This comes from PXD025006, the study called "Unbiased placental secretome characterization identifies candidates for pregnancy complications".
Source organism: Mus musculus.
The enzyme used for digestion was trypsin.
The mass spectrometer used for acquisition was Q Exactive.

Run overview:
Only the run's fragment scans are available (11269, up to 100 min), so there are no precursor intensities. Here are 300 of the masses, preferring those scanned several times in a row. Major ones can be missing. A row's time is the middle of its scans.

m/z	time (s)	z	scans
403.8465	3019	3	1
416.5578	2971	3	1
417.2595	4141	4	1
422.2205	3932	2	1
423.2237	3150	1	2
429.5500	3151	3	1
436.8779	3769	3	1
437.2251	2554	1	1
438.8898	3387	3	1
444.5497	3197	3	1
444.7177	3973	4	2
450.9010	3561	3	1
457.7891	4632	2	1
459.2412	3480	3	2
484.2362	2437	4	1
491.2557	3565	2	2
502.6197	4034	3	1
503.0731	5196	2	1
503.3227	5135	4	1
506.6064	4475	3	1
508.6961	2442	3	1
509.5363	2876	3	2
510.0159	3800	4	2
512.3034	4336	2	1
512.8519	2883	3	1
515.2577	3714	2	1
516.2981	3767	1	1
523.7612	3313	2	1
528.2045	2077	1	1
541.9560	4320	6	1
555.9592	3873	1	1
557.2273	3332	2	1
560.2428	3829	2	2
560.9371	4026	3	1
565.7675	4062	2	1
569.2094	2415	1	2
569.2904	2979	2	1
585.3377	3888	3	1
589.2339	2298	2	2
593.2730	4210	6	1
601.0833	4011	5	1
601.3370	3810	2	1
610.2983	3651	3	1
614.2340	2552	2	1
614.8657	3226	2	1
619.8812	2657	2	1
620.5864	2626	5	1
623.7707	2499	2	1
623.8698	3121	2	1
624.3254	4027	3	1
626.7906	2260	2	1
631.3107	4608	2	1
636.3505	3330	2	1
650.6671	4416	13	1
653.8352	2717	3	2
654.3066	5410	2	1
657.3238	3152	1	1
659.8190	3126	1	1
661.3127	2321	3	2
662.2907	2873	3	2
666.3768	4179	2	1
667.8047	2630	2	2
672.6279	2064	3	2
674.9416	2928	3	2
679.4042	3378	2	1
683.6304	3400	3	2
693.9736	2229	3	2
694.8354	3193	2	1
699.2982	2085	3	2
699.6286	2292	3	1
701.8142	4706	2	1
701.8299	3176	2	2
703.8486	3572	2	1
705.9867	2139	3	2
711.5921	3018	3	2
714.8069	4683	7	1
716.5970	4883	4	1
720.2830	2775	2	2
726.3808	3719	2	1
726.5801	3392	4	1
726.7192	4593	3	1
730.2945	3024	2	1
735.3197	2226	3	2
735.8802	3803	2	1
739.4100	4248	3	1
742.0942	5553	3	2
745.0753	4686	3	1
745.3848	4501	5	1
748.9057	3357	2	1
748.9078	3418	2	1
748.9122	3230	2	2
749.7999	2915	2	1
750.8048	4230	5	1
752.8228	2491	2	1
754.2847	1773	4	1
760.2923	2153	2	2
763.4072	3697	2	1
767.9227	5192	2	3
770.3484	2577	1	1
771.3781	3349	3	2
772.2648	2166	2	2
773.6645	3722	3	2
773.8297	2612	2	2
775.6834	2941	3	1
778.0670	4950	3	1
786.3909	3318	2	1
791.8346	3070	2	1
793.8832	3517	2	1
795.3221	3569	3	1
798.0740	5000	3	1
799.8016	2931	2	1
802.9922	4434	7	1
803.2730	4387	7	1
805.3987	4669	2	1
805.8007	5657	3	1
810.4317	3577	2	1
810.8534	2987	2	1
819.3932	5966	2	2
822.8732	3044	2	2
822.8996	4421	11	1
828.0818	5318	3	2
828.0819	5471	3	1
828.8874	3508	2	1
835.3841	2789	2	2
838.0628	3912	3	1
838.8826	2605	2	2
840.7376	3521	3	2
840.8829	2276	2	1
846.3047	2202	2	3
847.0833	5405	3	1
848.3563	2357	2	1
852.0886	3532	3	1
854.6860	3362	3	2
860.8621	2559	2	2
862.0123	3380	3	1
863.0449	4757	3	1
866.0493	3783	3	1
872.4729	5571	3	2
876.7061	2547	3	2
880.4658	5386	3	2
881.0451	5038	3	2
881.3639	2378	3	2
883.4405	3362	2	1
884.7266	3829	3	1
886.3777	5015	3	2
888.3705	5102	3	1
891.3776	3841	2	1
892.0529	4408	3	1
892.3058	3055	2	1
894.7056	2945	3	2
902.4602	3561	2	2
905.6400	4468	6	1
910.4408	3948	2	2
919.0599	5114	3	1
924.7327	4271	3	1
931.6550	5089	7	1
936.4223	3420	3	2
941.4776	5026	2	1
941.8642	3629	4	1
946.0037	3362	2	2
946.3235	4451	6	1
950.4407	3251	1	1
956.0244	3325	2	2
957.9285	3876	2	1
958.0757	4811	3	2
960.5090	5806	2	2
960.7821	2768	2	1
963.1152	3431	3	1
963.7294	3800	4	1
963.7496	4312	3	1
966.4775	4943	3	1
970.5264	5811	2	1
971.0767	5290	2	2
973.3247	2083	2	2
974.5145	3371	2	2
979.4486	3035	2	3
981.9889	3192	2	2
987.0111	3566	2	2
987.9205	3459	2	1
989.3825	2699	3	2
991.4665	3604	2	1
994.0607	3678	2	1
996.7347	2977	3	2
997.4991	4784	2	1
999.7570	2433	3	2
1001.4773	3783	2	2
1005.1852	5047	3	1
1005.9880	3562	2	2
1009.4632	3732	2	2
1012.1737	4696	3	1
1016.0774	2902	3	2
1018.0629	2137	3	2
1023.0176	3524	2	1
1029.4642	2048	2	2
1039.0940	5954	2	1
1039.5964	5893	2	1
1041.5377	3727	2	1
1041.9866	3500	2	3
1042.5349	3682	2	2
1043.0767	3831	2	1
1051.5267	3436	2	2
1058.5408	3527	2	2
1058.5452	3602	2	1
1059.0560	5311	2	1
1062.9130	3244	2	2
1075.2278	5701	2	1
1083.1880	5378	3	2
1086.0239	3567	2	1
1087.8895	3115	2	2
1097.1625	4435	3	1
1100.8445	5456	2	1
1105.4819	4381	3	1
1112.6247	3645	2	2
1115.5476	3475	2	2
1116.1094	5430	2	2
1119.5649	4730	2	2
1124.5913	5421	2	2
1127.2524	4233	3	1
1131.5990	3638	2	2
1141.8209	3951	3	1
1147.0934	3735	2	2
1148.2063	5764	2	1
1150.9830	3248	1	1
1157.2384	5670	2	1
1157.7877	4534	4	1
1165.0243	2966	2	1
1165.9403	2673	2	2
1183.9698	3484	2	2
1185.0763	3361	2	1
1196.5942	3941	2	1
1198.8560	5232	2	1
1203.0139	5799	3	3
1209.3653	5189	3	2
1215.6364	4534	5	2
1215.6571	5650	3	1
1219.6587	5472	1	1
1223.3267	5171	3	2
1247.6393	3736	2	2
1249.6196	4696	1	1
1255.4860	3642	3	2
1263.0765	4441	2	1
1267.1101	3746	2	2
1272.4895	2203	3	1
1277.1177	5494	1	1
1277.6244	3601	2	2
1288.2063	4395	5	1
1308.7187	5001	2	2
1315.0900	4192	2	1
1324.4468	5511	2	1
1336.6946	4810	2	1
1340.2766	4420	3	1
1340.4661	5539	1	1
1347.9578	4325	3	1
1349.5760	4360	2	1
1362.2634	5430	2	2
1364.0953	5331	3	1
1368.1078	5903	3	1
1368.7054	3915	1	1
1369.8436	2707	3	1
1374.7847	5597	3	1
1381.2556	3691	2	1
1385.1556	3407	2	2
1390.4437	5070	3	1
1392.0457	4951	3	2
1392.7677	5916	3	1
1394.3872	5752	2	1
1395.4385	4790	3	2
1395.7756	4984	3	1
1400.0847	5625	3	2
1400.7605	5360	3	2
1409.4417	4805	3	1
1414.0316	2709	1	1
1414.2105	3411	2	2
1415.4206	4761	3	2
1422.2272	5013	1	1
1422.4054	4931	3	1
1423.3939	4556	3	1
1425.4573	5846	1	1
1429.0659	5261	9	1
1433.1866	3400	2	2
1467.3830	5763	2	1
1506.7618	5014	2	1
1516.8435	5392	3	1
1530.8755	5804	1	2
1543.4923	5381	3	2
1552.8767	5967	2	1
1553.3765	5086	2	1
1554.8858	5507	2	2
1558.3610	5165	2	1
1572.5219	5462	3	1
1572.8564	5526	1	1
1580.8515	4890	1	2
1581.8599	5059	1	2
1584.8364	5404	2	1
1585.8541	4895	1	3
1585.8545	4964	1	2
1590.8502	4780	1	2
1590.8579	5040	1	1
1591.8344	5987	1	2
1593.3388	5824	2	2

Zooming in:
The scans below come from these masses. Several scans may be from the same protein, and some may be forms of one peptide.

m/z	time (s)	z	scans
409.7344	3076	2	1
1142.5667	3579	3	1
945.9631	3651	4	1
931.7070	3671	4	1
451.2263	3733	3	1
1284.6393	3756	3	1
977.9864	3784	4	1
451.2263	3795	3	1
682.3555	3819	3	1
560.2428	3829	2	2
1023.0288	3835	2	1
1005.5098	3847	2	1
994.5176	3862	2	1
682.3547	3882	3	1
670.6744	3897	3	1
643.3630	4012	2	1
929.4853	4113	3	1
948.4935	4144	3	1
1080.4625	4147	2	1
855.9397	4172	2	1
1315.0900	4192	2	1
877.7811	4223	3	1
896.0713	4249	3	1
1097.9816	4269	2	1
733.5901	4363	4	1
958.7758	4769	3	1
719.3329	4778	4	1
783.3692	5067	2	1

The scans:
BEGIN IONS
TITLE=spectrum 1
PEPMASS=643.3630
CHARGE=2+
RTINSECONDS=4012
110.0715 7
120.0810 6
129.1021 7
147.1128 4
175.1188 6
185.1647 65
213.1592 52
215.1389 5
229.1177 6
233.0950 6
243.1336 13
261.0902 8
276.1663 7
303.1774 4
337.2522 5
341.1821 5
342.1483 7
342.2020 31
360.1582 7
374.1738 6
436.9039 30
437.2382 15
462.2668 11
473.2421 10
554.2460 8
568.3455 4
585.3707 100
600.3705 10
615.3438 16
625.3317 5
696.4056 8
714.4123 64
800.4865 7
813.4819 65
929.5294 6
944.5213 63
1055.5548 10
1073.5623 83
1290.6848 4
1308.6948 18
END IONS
Sequences that fit: {"VLEMVEPLVTR": "99%"}
Interpreted peaks:
ion	m/z
y5	585.3707
y9	1073.5623
y7	813.4819
a2	185.1647
y6	714.4123
y8	944.5213
b2	213.1592
b3	342.2020
internal LE	243.1336
b4	473.2421
y9-H2O	1055.5548
y6-H2O	696.4056
internal EM	261.0902
y2	276.1663
internal EMV-H2O	342.1483
internal EMV	360.1582
internal VE	229.1177
y1	175.1188
internal LEM	374.1738
internal EM-CO	233.0950
internal LE-CO	215.1389
y5-NH3	568.3455

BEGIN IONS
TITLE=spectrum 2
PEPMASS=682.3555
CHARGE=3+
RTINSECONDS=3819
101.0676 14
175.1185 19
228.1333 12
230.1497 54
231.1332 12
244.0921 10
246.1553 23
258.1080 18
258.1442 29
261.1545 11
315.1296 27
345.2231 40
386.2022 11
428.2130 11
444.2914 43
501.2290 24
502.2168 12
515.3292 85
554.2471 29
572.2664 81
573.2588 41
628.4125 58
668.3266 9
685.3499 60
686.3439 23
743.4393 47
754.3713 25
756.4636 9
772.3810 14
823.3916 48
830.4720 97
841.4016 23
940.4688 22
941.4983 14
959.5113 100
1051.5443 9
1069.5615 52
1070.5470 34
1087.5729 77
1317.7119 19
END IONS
Sequences that fit: {"[Carbamidomethyl]-TVQDALSSVQESDIAVVAR": "60%"}
Interpreted peaks:
ion	m/z
y9	959.5113
y8	830.4720
y5	515.3292
b5	572.2664
y10	1087.5729
b6	685.3499
y6	628.4125
a2	230.1497
y10-H2O	1069.5615
y7	743.4393
y4	444.2914
y3	345.2231
y10-NH3	1070.5470
b2	258.1442
internal QDA	315.1296
b7-H2O	754.3713
b4	501.2290
b8-H2O	841.4016
y2	246.1553
b9-H2O	940.4688
y1	175.1185
internal QE	258.1080
y9-H2O	941.4983
b7	772.3810
internal VQ	228.1333
internal QDAL	428.2130
b3	386.2022
internal QD	244.0921
b6-NH3	668.3266

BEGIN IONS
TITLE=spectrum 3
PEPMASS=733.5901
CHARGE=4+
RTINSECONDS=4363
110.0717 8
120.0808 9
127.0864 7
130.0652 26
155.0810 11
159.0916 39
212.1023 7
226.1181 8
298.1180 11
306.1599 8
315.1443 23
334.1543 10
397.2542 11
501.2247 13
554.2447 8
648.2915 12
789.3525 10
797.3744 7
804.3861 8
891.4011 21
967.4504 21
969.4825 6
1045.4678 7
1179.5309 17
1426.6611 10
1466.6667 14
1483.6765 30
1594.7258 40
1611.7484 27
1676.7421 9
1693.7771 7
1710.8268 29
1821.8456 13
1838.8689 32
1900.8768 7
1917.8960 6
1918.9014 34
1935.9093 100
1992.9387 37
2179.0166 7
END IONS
Sequences that fit: unidentified

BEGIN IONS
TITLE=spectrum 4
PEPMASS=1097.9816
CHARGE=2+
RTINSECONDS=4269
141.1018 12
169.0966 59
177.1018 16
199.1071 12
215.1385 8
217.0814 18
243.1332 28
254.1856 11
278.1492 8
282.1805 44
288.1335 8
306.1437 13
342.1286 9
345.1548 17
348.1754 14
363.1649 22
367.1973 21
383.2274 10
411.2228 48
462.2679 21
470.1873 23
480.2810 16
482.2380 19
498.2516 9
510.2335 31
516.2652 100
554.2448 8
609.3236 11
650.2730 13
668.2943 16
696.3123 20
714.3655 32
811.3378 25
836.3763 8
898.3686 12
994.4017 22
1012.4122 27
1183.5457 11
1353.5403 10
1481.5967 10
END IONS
Sequences that fit: {"[Carbamidomethyl]-FTGFWDSNPEDQPTPAIES": "75%"}
Interpreted peaks:
ion	m/z
y5	516.2652
internal PA	169.0966
internal PAIE	411.2228
internal PAI	282.1805
y7	714.3655
b4	510.2335
internal IE	243.1332
b8	1012.4122
b6	811.3378
internal PEDQ	470.1873
b8-H2O	994.4017
b3	363.1649
internal PTPA	367.1973
b5	696.3123
a4	482.2380
y2-H2O	217.0814
b3-H2O	345.1548
internal PTPAI	480.2810
a1	177.1018
y3	348.1754
b2	306.1437
internal PT	199.1071
b7	898.3686
internal PA-CO	141.1018
internal PTPAIE	609.3236
y11	1183.5457
b12	1481.5967
b11	1353.5403
internal TPAI	383.2274
y5-H2O	498.2516
internal PED	342.1286
internal IE-CO	215.1385
b2-H2O	288.1335
a2	278.1492

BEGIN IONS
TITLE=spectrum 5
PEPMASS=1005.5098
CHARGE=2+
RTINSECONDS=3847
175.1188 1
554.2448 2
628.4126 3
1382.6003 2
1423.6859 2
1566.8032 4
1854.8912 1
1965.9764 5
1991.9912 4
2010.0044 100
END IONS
Sequences that fit: {"TVQDALSSVQESDIAVVAR and a sodium ion in place of a proton (+21.982 Da), position not fixed by the fragments": "40%"}
Interpreted peaks:
ion	m/z
precursor	2010.0044
y6	628.4126
b13	1382.6003
y1	175.1188

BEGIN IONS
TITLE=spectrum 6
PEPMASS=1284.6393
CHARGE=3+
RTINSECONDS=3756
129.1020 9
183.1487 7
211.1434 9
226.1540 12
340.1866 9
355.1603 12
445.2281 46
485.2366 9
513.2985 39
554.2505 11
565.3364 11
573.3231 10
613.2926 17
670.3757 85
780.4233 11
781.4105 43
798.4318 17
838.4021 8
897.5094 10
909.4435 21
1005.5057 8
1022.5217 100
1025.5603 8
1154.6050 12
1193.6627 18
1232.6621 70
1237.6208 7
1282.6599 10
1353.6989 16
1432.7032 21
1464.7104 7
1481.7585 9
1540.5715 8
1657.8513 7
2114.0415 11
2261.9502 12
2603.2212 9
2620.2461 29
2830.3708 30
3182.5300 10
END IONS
Sequences that fit: {"KGSPDQPQALPLPEQAQEQAQEQAQEQVQPKPLES": "99%"}
Interpreted peaks:
ion	m/z
b10	1022.5217
y6	670.3757
b12	1232.6621
y4	445.2281
y7-NH3	781.4105
y25	2830.3708
y23	2620.2461
b9	909.4435
y7	798.4318
b6	613.2926
y12	1353.6989
y10	1154.6050
internal PK	226.1540
internal PEQ	355.1603
internal PKPLE	565.3364
y7-H2O	780.4233
b20	2114.0415
y5	573.3231
b29	3182.5300
y8	897.5094
y11	1282.6599
y13	1481.7585
b5	485.2366
internal LPE	340.1866
y23-NH3	2603.2212
internal LP	211.1434
b8	838.4021
b10-NH3	1005.5057
y9	1025.5603
b16	1657.8513
internal LP-CO	183.1487

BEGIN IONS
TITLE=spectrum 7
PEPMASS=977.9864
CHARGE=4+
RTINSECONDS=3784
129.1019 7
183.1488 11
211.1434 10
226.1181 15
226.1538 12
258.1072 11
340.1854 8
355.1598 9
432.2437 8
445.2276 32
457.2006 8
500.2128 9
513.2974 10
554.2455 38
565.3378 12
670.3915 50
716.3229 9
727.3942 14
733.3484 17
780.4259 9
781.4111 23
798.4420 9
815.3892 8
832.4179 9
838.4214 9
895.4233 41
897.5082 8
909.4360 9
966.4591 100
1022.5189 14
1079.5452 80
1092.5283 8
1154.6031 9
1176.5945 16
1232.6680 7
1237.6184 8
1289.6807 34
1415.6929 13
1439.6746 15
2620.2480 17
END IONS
Sequences that fit: {"[Carbamidomethyl]-KGSPDQPQALPLPEQAQEQAQEQAQEQVQPKPLES": "25%", "KGSPD[Carbamidomethyl]QPQALPLPEQAQEQAQEQAQEQVQPKPLES": "5%"}
These differ only in where the modification sits.
Interpreted peaks for the first candidate:
ion	m/z
b9	966.4591
b10	1079.5452
b8	895.4233
b12	1289.6807
y4	445.2276
y7-NH3	781.4111
y23	2620.2480
b11	1176.5945
b2-NH3	226.1181
y25++	1415.6929
internal PK	226.1538
internal LP-CO	183.1488
internal EQ	258.1072
internal LP	211.1434
y7-H2O	780.4259
internal PEQ	355.1598
y10	1154.6031
internal LPE	340.1854
internal EQAQ	457.2006
y8	897.5082

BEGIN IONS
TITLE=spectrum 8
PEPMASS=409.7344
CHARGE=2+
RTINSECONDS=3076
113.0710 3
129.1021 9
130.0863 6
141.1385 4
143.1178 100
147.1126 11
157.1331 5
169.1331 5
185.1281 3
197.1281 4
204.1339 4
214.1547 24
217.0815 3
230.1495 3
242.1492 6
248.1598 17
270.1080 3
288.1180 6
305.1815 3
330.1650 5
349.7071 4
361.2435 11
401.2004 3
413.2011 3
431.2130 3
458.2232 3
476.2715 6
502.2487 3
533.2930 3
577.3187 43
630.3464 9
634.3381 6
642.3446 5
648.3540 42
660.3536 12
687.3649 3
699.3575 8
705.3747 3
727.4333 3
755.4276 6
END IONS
Sequences that fit: {"IQTDTLK": "85%", "IQTDLTK": "10%"}
The peaks leave doubt about the order of one residue pair.
Interpreted peaks for the first candidate:
ion	m/z
y5	577.3187
a2	214.1547
y1	147.1126
y3	361.2435
y1-H2O	129.1021
y4	476.2715
b2	242.1492
y1-NH3	130.0863
internal DTL	330.1650
y6	705.3747
internal TDTL	431.2130
b4	458.2232
y6-H2O	687.3649

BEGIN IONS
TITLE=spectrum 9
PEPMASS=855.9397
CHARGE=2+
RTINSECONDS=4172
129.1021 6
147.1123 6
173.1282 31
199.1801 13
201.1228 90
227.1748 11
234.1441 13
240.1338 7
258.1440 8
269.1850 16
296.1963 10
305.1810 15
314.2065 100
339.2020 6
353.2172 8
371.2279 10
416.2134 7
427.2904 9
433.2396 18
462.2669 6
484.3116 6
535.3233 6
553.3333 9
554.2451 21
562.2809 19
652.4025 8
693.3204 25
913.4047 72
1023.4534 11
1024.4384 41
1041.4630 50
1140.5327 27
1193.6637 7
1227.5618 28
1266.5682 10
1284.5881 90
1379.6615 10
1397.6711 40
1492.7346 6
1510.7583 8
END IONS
Sequences that fit: {"SLLLGSVQGYMEQASK": "99%"}
Interpreted peaks:
ion	m/z
b3	314.2065
b2	201.1228
y12	1284.5881
y8	913.4047
y9	1041.4630
y9-NH3	1024.4384
y13	1397.6711
a2	173.1282
y11	1227.5618
y10	1140.5327
y6	693.3204
y5	562.2809
y4	433.2396
y3	305.1810
internal LL-CO	199.1801
y2	234.1441
y9-H2O	1023.4534
internal LL	227.1748
internal LLGS	371.2279
y13-H2O	1379.6615
y12-H2O	1266.5682
b3-H2O	296.1963
b6-H2O	553.3333
b4	427.2904
y14	1510.7583
b7-H2O	652.4025
internal LGS	258.1440
y4-NH3	416.2134
internal LGS-H2O	240.1338
y1	147.1123
b5	484.3116
y1-H2O	129.1021
y14-H2O	1492.7346

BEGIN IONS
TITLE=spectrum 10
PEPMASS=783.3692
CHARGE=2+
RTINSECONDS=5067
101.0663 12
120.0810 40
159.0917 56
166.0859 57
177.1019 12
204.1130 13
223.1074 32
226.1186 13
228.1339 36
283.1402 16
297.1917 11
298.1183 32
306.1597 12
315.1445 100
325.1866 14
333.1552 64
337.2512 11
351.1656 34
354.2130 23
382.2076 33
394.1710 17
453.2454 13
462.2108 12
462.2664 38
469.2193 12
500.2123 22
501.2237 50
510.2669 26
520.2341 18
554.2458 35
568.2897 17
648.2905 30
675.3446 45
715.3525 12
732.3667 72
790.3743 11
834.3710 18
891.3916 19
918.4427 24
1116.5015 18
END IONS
Sequences that fit: {"WQWFWGPGAVQGF": "99%"}
Interpreted peaks:
ion	m/z
b2	315.1445
y8	732.3667
y3-H2O	333.1552
y1	166.0859
immonium W	159.0917
b3	501.2237
y7	675.3446
immonium F	120.0810
internal VQ	228.1339
y3	351.1656
b2-NH3	298.1183
y2	223.1074
b4	648.2905
internal PGAVQG	510.2669
y9	918.4427
b6	891.3916
b9	1116.5015
internal WFW	520.2341
b5	834.3710
internal GPGA	283.1402
internal PGAV	325.1866
internal PGA	226.1186
internal PGAVQ	453.2454
internal QWF	462.2108

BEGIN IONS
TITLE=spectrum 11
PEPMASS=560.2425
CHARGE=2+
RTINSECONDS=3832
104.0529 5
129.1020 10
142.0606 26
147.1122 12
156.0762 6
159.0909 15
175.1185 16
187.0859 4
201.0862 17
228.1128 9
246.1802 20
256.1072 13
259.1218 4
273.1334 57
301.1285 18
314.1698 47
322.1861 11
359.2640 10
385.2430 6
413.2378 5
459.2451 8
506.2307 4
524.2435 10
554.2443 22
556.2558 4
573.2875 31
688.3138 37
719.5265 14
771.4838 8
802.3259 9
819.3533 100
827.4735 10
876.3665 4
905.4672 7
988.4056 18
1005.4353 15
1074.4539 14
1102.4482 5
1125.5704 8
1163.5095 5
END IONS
Sequences that fit: {"[Carbamidomethyl]-GWMDNHFR": "85%"}
Interpreted peaks:
ion	m/z
y6	819.3533
a2	273.1334
y5	688.3138
y4	573.2875
y7-NH3	988.4056
b2	301.1285
y1	175.1185
immonium W	159.0909
y7	1005.4353
y2	322.1861
y6-NH3	802.3259
y3	459.2451
immonium M	104.0529
y4-NH3	556.2558

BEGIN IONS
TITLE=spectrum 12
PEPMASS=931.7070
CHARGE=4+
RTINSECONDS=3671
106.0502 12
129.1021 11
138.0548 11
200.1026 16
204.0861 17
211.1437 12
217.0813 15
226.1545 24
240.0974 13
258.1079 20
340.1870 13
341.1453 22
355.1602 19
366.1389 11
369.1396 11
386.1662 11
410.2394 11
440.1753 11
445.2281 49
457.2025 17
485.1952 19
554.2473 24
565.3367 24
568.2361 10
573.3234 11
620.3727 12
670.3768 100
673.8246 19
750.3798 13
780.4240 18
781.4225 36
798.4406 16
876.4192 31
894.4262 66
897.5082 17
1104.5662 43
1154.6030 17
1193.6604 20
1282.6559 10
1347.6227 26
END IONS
Relative to scan 6, this peptide measures about 128.10 Da lighter. Shared peaks include that scan's y4, y5, y6, y7, y8, y10 and y11. Shifted by that mass: scan 6's b6 to 485.1952 (b5 here), b10 to 894.4262 (b9 here), b12 to 1104.5662 (b11 here).
Sequences that fit: {"GSPDQPQALPLPEQAQEQAQEQAQEQVQPKPLES": "90%"}
Interpreted peaks:
ion	m/z
y6	670.3768
b9	894.4262
y4	445.2281
b11	1104.5662
y7-NH3	781.4225
b9-H2O	876.4192
internal PK	226.1545
internal PKPLE	565.3367
internal PDQ	341.1453
internal EQ	258.1079
b5	485.1952
internal PEQ	355.1602
y7-H2O	780.4240
y10	1154.6030
a5	457.2025
y8	897.5082
y7	798.4406
internal QA	200.1026
y2-H2O	217.0813
internal EQ-H2O	240.0974
internal LPE	340.1870
internal LP	211.1437
y1	106.0502
internal PQALPL	620.3727
internal QEQ	386.1662
internal PQAL	410.2394
y5	573.3234
y11	1282.6559

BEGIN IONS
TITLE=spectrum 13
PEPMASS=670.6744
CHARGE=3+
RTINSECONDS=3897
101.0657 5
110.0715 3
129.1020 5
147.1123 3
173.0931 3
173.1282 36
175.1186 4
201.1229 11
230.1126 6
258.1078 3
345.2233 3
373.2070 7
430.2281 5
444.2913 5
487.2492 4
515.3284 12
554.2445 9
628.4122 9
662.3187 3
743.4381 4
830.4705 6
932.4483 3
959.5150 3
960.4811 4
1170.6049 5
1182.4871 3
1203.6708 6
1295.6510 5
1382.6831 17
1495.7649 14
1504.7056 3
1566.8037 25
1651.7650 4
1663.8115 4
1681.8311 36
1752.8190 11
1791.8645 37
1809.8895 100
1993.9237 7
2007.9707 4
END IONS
Sequences that fit: no peptide assigned

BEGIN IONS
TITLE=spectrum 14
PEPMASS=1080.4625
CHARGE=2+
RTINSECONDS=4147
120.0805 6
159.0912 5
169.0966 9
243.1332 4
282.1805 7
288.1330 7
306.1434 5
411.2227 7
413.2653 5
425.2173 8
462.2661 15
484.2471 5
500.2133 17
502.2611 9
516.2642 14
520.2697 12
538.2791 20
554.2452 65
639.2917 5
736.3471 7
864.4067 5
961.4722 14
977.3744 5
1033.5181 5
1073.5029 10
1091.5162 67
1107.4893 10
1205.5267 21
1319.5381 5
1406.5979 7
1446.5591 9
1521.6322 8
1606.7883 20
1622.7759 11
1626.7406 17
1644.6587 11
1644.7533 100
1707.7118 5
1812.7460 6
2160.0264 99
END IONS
Sequences that fit: {"FTGFWDSNPEDQPTPAIES + a sodium ion in place of a proton (+21.982 Da) (site open)": "40%"}
Interpreted peaks:
ion	m/z
y11	1205.5267
y5	516.2642
b14	1644.6587
b12	1446.5591
y14	1521.6322
y13	1406.5979
b3-H2O	288.1330
b16	1812.7460
immonium F	120.0805
immonium W	159.0912
y15	1707.7118
b3	306.1434
b5	639.2917

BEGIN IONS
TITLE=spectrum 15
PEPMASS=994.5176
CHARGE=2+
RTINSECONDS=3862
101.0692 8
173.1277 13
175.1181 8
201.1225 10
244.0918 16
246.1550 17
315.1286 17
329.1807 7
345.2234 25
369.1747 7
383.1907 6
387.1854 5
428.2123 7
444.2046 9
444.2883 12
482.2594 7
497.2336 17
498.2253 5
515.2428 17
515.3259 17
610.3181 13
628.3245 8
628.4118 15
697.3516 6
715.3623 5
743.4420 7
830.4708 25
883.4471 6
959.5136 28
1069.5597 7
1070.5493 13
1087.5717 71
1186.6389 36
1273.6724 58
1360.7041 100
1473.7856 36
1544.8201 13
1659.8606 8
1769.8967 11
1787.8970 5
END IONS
Sequences that fit: {"TVQDALSSVQESDIAVVAR": "99%"}
Interpreted peaks:
ion	m/z
y13	1360.7041
y10	1087.5717
y12	1273.6724
y11	1186.6389
y14	1473.7856
y9	959.5136
y3	345.2234
y8	830.4708
b5-H2O	497.2336
y2	246.1550
b5	515.2428
y5	515.3259
internal QDA	315.1286
internal QD	244.0918
y6	628.4118
b6-H2O	610.3181
y15	1544.8201
a2	173.1277
y10-NH3	1070.5493
y4	444.2883
y17-H2O	1769.8967
b2	201.1225
b4	444.2046
y16	1659.8606
y1	175.1181
b6	628.3245
immonium Q	101.0692
y7	743.4420
y10-H2O	1069.5597
internal QDAL	428.2123
b3	329.1807
b9-H2O	883.4471
b7-H2O	697.3516
b7	715.3623
y17	1787.8970
internal DALS	387.1854

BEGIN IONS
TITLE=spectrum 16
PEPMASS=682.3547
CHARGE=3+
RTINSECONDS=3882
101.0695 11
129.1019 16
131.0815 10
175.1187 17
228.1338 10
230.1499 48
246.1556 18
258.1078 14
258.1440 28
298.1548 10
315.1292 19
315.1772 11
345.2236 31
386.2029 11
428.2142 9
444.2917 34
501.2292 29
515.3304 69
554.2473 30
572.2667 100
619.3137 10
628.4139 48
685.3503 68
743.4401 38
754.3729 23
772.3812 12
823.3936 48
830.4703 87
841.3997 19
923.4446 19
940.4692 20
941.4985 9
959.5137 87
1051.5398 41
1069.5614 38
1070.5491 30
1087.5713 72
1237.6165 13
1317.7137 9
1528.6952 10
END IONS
Compared with scan 15, this peptide measures about 57.02 Da heavier. Shared peaks include scan 15's y3, y4, y5, y6, y7, y8, y9 and y10. Shifted by that mass: that scan's b2 to 258.1440, b3 to 386.2029, b4 to 501.2292, b5 to 572.2667, b6 to 685.3503.
Sequences that fit: {"[Carbamidomethyl]-TVQDALSSVQESDIAVVAR": "60%"}
Interpreted peaks:
ion	m/z
b5	572.2667
y8	830.4703
y9	959.5137
y10	1087.5713
y5	515.3304
b6	685.3503
y6	628.4139
a2	230.1499
y7	743.4401
y10-H2O	1069.5614
y4	444.2917
y3	345.2236
y10-NH3	1070.5491
b4	501.2292
b2	258.1440
b7-H2O	754.3729
b9-H2O	940.4692
internal QDA	315.1292
b8-H2O	841.3997
y2	246.1556
y1	175.1187
internal QE	258.1078
b7	772.3812
immonium Q	101.0695
b3	386.2029
internal VQ	228.1338
a1	131.0815
y9-H2O	941.4985
internal QDAL	428.2142

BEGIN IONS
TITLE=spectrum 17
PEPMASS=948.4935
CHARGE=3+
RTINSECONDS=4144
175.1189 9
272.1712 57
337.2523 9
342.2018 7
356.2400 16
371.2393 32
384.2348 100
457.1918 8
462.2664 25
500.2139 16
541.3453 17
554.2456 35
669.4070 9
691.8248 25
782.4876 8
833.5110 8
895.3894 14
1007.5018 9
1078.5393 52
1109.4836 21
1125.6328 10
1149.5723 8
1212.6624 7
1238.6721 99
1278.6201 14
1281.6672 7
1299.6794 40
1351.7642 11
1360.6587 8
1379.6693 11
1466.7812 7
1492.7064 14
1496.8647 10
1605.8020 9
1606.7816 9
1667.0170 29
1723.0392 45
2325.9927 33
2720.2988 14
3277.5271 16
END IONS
Sequences that fit: {"[Carbamidomethyl]-RAVPPNNSNAAEVDLPTEELQGLVPR": "60%"}
Interpreted peaks:
ion	m/z
b3	384.2348
y11	1238.6721
y2	272.1712
b10	1078.5393
y3	371.2393
y5	541.3453
a3	356.2400
b14	1492.7064
b12	1278.6201
y12	1351.7642
b15	1605.8020
b9	1007.5018
y6	669.4070
y1	175.1189
b13-NH3	1360.6587
b11	1149.5723
y7	782.4876
internal PTEE	457.1918
y13	1466.7812

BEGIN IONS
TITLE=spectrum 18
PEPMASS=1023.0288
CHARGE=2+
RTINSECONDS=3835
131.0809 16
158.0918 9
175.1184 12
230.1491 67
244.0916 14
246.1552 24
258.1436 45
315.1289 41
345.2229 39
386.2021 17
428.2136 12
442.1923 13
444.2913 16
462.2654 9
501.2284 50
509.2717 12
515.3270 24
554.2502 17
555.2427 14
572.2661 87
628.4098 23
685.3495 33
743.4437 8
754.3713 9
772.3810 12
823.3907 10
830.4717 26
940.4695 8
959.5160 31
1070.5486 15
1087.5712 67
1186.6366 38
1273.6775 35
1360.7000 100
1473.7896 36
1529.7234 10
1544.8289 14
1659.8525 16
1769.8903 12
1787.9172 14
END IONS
Sequences that fit: {"[Carbamidomethyl]-TVQDALSSVQESDIAVVAR": "35%"}
Interpreted peaks:
ion	m/z
y13	1360.7000
b5	572.2661
a2	230.1491
y10	1087.5712
b4	501.2284
b2	258.1436
internal QDA	315.1289
y3	345.2229
y11	1186.6366
y14	1473.7896
y12	1273.6775
b6	685.3495
y9	959.5160
y8	830.4717
y5	515.3270
y2	246.1552
y6	628.4098
b3	386.2021
b5-H2O	554.2502
y16	1659.8525
y4	444.2913
a1	131.0809
y10-NH3	1070.5486
b5-NH3	555.2427
y17	1787.9172
y15	1544.8289
internal QD	244.0916
b7	772.3810
y1	175.1184
y17-H2O	1769.8903
internal QDAL	428.2136
b7-H2O	754.3713
y1-NH3	158.0918
b9-H2O	940.4695
y7	743.4437

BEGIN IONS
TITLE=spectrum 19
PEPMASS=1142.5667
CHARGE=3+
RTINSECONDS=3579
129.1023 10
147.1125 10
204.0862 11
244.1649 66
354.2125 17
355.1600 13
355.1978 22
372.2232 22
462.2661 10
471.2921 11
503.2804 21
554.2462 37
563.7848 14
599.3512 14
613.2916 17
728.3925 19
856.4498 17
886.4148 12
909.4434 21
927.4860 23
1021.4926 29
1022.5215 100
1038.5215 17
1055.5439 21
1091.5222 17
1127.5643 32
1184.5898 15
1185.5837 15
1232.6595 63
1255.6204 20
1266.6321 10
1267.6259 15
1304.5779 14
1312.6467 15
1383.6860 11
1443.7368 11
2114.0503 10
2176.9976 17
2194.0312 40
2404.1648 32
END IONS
Relative to scan 6, the neutral mass is about 426.22 Da lighter. The peaks in common include that scan's b6, b9, b10, b12 and b20. Shifted by that mass: scan 6's y6 to 244.1649 (y2 here), y7 to 372.2232 (y3 here), y8 to 471.2921 (y4 here), y9 to 599.3512 (y5 here), y10 to 728.3925 (y6 here).
Sequences that fit: {"KGSPDQPQALPLPEQAQEQAQEQAQEQVQPK": "99%"}
Interpreted peaks:
ion	m/z
b10	1022.5215
y2	244.1649
b12	1232.6595
y19	2194.0312
y21	2404.1648
y8	927.4860
y3-NH3	355.1978
y3	372.2232
b9	909.4434
y9	1055.5439
y6	728.3925
y19-NH3	2176.9976
y3-H2O	354.2125
y9-NH3	1038.5215
b6	613.2916
y7	856.4498
y10 isotope	1185.5837
y11	1312.6467
y10	1184.5898
y5	599.3512
internal PEQ	355.1600
y12	1383.6860
y4	471.2921
b20	2114.0503
y1	147.1125
y1-H2O	129.1023

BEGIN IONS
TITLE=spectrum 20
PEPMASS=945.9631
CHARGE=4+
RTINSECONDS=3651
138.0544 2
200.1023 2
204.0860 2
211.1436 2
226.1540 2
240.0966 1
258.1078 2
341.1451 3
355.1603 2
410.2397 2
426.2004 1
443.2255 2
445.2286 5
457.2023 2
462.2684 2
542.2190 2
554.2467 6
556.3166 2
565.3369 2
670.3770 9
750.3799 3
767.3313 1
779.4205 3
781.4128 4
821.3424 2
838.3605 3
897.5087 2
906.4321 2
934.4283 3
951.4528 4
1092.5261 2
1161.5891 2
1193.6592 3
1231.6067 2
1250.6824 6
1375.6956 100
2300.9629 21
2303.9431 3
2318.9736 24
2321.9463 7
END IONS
Sequences that fit: {"[Carbamidomethyl]-GSPDQPQALPLPEQAQEQAQEQAQEQVQPKPLES": "15%", "GSPD[Carbamidomethyl]QPQALPLPEQAQEQAQEQAQEQVQPKPLES": "15%"}
These differ only in where the modification sits.
Interpreted peaks for the first candidate:
ion	m/z
y6	670.3770
y4	445.2286
b9	951.4528
y7-NH3	781.4128
b9-NH3	934.4283
b8	838.3605
b11	1161.5891
b5	542.2190
b8-NH3	821.3424
y8	897.5087
b7	767.3313

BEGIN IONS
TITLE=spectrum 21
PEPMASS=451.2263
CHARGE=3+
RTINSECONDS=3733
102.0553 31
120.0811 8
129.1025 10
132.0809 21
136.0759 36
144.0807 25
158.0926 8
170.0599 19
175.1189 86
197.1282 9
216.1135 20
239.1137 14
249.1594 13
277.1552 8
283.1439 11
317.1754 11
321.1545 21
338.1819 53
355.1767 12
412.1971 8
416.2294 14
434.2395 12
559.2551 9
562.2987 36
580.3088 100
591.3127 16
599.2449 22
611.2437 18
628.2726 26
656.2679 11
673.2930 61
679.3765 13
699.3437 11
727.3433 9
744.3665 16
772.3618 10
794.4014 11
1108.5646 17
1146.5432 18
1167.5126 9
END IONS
Sequences that fit: {"KWNEDVELYR": "75%"}
Interpreted peaks:
ion	m/z
y4	580.3088
y1	175.1189
b5	673.2930
y2	338.1819
y4-H2O	562.2987
immonium Y	136.0759
immonium E	102.0553
y2-NH3	321.1545
a6	744.3665
internal LY-CO	249.1594
y5	679.3765
y3-NH3	434.2395
y6	794.4014
b5-NH3	656.2679
b6	772.3618
internal LY	277.1552
b2++	158.0926
b3-NH3	412.1971

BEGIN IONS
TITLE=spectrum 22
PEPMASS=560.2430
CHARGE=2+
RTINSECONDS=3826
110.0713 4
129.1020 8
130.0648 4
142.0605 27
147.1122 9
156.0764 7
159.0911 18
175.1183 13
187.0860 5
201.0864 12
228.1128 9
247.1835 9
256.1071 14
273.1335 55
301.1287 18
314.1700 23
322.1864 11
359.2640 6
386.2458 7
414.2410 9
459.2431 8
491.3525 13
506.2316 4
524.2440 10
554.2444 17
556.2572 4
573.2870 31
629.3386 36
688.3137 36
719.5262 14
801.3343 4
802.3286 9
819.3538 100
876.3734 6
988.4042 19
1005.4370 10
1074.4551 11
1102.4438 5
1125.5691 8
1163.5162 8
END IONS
Same precursor as scan 11 and at about the same time. Recurring here: scan 11's b2, y1, y2, y3, y4, y5, y6 and y7.
Sequences that fit: {"[Carbamidomethyl]-GWMDNHFR": "85%"}
Interpreted peaks:
ion	m/z
y6	819.3538
a2	273.1335
y5	688.3137
y4	573.2870
y7-NH3	988.4042
b2	301.1287
immonium W	159.0911
y1	175.1183
y2	322.1864
y7	1005.4370
y6-NH3	802.3286
y3	459.2431
immonium H	110.0713
y4-NH3	556.2572

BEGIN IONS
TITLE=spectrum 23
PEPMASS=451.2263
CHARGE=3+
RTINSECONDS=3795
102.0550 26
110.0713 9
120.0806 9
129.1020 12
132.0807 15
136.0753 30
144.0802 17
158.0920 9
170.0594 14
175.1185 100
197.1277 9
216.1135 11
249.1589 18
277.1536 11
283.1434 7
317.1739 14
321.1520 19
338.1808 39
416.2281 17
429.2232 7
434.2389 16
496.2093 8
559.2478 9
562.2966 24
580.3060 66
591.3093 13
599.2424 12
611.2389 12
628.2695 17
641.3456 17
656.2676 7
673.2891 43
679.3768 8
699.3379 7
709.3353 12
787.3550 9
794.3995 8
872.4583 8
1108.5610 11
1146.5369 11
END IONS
Sequences that fit: {"KWNEDVELYR": "75%"}
Interpreted peaks:
ion	m/z
y1	175.1185
y4	580.3060
b5	673.2891
y2	338.1808
immonium Y	136.0753
immonium E	102.0550
y4-H2O	562.2966
y2-NH3	321.1520
internal LY-CO	249.1589
y3-NH3	434.2389
internal LY	277.1536
b2++	158.0920
y5	679.3768
y6	794.3995
b5-NH3	656.2676
b3	429.2232

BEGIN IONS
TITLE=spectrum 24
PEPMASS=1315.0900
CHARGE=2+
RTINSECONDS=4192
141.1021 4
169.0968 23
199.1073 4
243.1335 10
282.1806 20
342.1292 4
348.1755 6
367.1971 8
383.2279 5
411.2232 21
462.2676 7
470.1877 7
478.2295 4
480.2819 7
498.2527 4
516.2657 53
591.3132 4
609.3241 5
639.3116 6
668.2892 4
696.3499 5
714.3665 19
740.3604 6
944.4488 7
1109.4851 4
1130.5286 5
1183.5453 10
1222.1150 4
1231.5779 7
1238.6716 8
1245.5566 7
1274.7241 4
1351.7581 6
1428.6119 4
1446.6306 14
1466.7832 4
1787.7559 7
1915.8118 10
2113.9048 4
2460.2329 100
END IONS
Sequences that fit: {"FTDKFTGFWDSNPEDQPTPAIES": "90%"}
Interpreted peaks:
ion	m/z
y5	516.2657
internal PAIE	411.2232
internal PAI	282.1806
y7	714.3665
b12	1446.6306
y11	1183.5453
b16	1915.8118
internal PTPA	367.1971
internal PEDQ	470.1877
internal PTPAI	480.2819
b8	944.4488
b10	1245.5566
b15	1787.7559
y3	348.1755
b5	639.3116
b6	740.3604
b9	1130.5286
internal PTPAIE	609.3241
y7-H2O	696.3499
internal TPAI	383.2279
y5-H2O	498.2527
internal PEDQPT	668.2892
internal PED	342.1292
b18	2113.9048
b12-H2O	1428.6119

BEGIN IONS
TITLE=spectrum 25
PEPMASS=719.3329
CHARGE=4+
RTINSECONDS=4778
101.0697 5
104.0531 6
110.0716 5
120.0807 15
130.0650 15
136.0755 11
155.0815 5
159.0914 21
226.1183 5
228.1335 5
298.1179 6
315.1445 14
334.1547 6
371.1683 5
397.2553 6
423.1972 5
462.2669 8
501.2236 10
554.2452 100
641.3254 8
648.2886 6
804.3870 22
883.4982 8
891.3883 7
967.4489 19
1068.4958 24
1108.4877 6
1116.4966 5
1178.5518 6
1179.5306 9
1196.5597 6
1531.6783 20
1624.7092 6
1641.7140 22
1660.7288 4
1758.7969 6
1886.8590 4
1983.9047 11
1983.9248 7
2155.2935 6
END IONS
Compared with scan 10, this peptide measures about 1308.58 Da heavier. Recurring here: scan 10's b2, b3, b4, b6 and b9. Shifted by that mass: that scan's y2 to 1531.6783 (y12 here), y7 to 1983.9248 (y17 here).
Sequences that fit: {"WQWFWGPGAVQGFMQTYYEDHLK": "99%"}
Interpreted peaks:
ion	m/z
y8	1068.4958
y6	804.3870
y13-H2O	1641.7140
immonium W	159.0914
y12	1531.6783
y7	967.4489
immonium F	120.0807
b2	315.1445
immonium Y	136.0755
b3	501.2236
y9-NH3	1179.5306
y5	641.3254
b6	891.3883
y17	1983.9248
y14	1758.7969
b2-NH3	298.1179
y9-H2O	1178.5518
immonium M	104.0531
b4	648.2886
internal WF	334.1547
y3	397.2553
y9	1196.5597
immonium H	110.0716
b9	1116.4966
immonium Q	101.0697
internal GP	155.0815
internal VQ	228.1335
internal PGA	226.1183
b14-H2O	1660.7288
y16	1886.8590

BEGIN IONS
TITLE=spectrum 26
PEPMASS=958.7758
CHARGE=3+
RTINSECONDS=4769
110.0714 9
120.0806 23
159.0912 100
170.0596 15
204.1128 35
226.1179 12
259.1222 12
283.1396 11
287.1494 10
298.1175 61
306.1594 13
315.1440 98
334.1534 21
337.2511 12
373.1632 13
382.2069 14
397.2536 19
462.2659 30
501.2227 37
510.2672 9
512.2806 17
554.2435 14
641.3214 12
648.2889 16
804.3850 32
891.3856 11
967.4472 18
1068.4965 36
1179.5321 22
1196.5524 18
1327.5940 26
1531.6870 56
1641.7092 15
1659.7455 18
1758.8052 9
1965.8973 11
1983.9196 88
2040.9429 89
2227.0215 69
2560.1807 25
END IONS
Same neutral mass as scan 25, in a different charge state and at about the same time. The peaks in common include that scan's y5, y6, y7, y8, y9, y12, y14 and y17.
Sequences that fit: {"WQWFWGPGAVQGFMQTYYEDHLK": "99%"}
Interpreted peaks:
ion	m/z
immonium W	159.0912
b2	315.1440
y18	2040.9429
y17	1983.9196
y19	2227.0215
b2-NH3	298.1175
y12	1531.6870
b3	501.2227
y8	1068.4965
y6	804.3850
y10	1327.5940
y21	2560.1807
immonium F	120.0806
y9-NH3	1179.5321
internal WF	334.1534
y3	397.2536
y13	1659.7455
y7	967.4472
y9	1196.5524
y4	512.2806
b4	648.2889
internal WF-CO	306.1594
y5	641.3214
internal PGA	226.1179
b6	891.3856
internal GPGA	283.1396
y17-H2O	1965.8973
a2	287.1494
y14	1758.8052
internal PGAVQG	510.2672
immonium H	110.0714

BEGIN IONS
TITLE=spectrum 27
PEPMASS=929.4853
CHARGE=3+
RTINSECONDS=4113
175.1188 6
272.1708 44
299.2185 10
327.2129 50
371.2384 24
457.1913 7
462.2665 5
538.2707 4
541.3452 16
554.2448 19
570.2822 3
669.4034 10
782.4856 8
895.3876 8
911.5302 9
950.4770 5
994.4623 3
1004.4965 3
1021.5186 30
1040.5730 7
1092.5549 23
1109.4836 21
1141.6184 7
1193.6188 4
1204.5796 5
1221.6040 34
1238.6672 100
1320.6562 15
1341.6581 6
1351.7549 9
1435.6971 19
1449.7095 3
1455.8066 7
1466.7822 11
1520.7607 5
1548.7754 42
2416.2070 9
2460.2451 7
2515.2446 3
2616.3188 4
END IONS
Sequences that fit: {"RAVPPNNSNAAEVDLPTEELQGLVPR": "99%"}
Interpreted peaks:
ion	m/z
y11	1238.6672
b3	327.2129
y2	272.1708
b15	1548.7754
b12	1221.6040
b10	1021.5186
y3	371.2384
b11	1092.5549
b14	1435.6971
y5	541.3452
b13	1320.6562
y13	1466.7822
a3	299.2185
y6	669.4034
b23	2416.2070
y12	1351.7549
y8	911.5302
y7	782.4856
y23	2460.2451
y10	1141.6184
y9	1040.5730
internal PTEE	457.1913
y1	175.1188
b12-NH3	1204.5796
b9	950.4770
b11-NH3++	538.2707
b10-NH3	1004.4965
b19-NH3++	994.4623

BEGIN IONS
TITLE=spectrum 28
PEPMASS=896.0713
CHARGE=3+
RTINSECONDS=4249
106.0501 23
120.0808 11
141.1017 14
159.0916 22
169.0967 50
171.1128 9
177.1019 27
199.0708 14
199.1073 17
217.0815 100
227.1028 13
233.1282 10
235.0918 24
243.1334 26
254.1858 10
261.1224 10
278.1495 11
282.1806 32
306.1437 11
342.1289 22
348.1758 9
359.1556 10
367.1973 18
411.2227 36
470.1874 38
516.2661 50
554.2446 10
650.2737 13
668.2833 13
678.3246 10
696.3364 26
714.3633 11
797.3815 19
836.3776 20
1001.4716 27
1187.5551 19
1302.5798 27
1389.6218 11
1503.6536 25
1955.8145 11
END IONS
Against scan 24, the neutral mass is about 57.03 Da heavier. Recurring here: scan 24's y3, y5 and y7. Moved by the same mass: that scan's b5 to 696.3364, b6 to 797.3815, b8 to 1001.4716, b9 to 1187.5551, b10 to 1302.5798.
Sequences that fit: {"[Carbamidomethyl]-FTDKFTGFWDSNPEDQPTPAIES": "70%"}
Interpreted peaks:
ion	m/z
y2-H2O	217.0815
internal PA	169.0967
y5	516.2661
internal PEDQ	470.1874
internal PAIE	411.2227
internal PAI	282.1806
a1	177.1019
b8	1001.4716
b10	1302.5798
internal IE	243.1334
b5	696.3364
b12	1503.6536
y2	235.0918
y1	106.0501
immonium W	159.0916
internal PED	342.1289
b9	1187.5551
b6	797.3815
internal PTPA	367.1973
internal PT	199.1073
internal PA-CO	141.1017
internal PE	227.1028
internal PEDQPT	668.2833
b2	306.1437
immonium F	120.0808
b16-NH3	1955.8145
b11	1389.6218
a2	278.1495
y7	714.3633
b5-H2O	678.3246
y3	348.1758
internal PT-CO	171.1128

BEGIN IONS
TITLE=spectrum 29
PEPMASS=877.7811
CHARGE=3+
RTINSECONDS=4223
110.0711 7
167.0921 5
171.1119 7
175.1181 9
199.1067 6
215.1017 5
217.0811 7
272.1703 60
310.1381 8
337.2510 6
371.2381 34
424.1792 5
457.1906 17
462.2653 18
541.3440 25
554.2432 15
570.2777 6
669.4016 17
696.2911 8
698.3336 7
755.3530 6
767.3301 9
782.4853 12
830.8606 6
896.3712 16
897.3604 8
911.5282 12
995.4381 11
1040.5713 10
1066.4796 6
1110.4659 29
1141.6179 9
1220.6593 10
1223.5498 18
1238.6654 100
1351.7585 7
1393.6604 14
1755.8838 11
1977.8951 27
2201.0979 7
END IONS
Sequences that fit: {"AVPPNNSN[Deamidated]AAEVDLPTEELQGLVPR": "30%", "AVPPNN[Deamidated]SNAAEVDLPTEELQGLVPR": "30%", "AVPPN[Deamidated]NSNAAEVDLPTEELQGLVPR": "30%"}
These differ only in where the modification sits.
Interpreted peaks for the first candidate:
ion	m/z
y11	1238.6654
y2	272.1703
y3	371.2381
y5	541.3440
internal PTEE	457.1906
y6	669.4016
b14	1393.6604
y7	782.4853
y8	911.5282
y11-H2O	1220.6593
y9	1040.5713
y10	1141.6179
y1	175.1181
internal PTEELQ	698.3336
y12	1351.7585
b2	171.1119
b11	1066.4796
internal PTEEL	570.2777
internal PT	199.1067
internal VD	215.1017

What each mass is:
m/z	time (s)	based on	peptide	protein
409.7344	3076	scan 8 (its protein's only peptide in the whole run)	IQTDTLK	Golm2 (rests on one peptide)
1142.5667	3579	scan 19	KGSPDQPQALPLPEQAQEQAQEQAQEQVQPK	Apoa4
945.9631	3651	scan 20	[Carbamidomethyl]-GSPDQPQALPLPEQAQEQAQEQAQEQVQPKPLES (only a guess)	Apoa4, if the peptide is right
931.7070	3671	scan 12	GSPDQPQALPLPEQAQEQAQEQAQEQVQPKPLES	Apoa4
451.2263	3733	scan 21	KWNEDVELYR (uncertain)	-
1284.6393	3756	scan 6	KGSPDQPQALPLPEQAQEQAQEQAQEQVQPKPLES	Apoa4
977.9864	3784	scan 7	[Carbamidomethyl]-KGSPDQPQALPLPEQAQEQAQEQAQEQVQPKPLES (only a guess)	Apoa4, if the peptide is right
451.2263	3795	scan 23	KWNEDVELYR (uncertain)	-
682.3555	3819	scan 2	[Carbamidomethyl]-TVQDALSSVQESDIAVVAR (uncertain)	Apoc3, if the peptide is right
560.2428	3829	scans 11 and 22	[Carbamidomethyl]-GWMDNHFR	Apoc3
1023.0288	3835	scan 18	[Carbamidomethyl]-TVQDALSSVQESDIAVVAR (only a guess)	Apoc3, if the peptide is right
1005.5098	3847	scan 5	TVQDALSSVQESDIAVVAR with a sodium ion in place of a proton (+21.982 Da) (unlocalised) (only a guess)	Apoc3, if the peptide is right
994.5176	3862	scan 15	TVQDALSSVQESDIAVVAR	Apoc3
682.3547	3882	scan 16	[Carbamidomethyl]-TVQDALSSVQESDIAVVAR (uncertain)	Apoc3, if the peptide is right
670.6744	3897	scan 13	unassigned	-
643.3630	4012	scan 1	VLEMVEPLVTR	Apoc4
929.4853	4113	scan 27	RAVPPNNSNAAEVDLPTEELQGLVPR	F13a1
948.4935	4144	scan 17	[Carbamidomethyl]-RAVPPNNSNAAEVDLPTEELQGLVPR (uncertain)	F13a1, if the peptide is right
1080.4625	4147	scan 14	FTGFWDSNPEDQPTPAIES plus a sodium ion in place of a proton (+21.982 Da), site not determined (only a guess)	Apoc3, if the peptide is right
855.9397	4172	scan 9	SLLLGSVQGYMEQASK	Apoc3
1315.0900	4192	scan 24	FTDKFTGFWDSNPEDQPTPAIES	Apoc3
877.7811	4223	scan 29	AVPPNNSN[Deamidated]AAEVDLPTEELQGLVPR (site uncertain)	F13a1
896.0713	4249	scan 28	[Carbamidomethyl]-FTDKFTGFWDSNPEDQPTPAIES (uncertain)	Apoc3, if the peptide is right
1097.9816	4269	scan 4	[Carbamidomethyl]-FTGFWDSNPEDQPTPAIES (uncertain)	Apoc3, if the peptide is right
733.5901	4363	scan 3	unassigned	-
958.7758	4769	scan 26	WQWFWGPGAVQGFMQTYYEDHLK	Apoc4
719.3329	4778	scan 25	WQWFWGPGAVQGFMQTYYEDHLK	Apoc4
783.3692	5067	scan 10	WQWFWGPGAVQGF	Apoc4

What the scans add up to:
- Scans 1, 10, 25 and 26: 3 peptides of Apolipoprotein C-IV (Apoc4, Q61268). These scans cover residues 51-61 and 66-88 of its 124 residues.
- Scans 6, 12 and 19: 3 peptides of Apolipoprotein A-IV (Apoa4, P06728). These scans cover residues 361-395 of its 395 residues. Scans 7 and 20 may belong here too.
- Scans 9, 11, 15, 22 and 24: 4 peptides of Apolipoprotein C-III (Apoc3, P33622). These scans cover residues 26-68 and 77-99 of its 99 residues. Scans 2, 4, 5, 14, 16, 18 and 28 may belong here too.
- Scans 27 and 29: 2 peptides of Coagulation factor XIII A chain (F13a1, Q8BH61). These scans cover residues 13-38 of its 732 residues. Scan 17 may belong here too.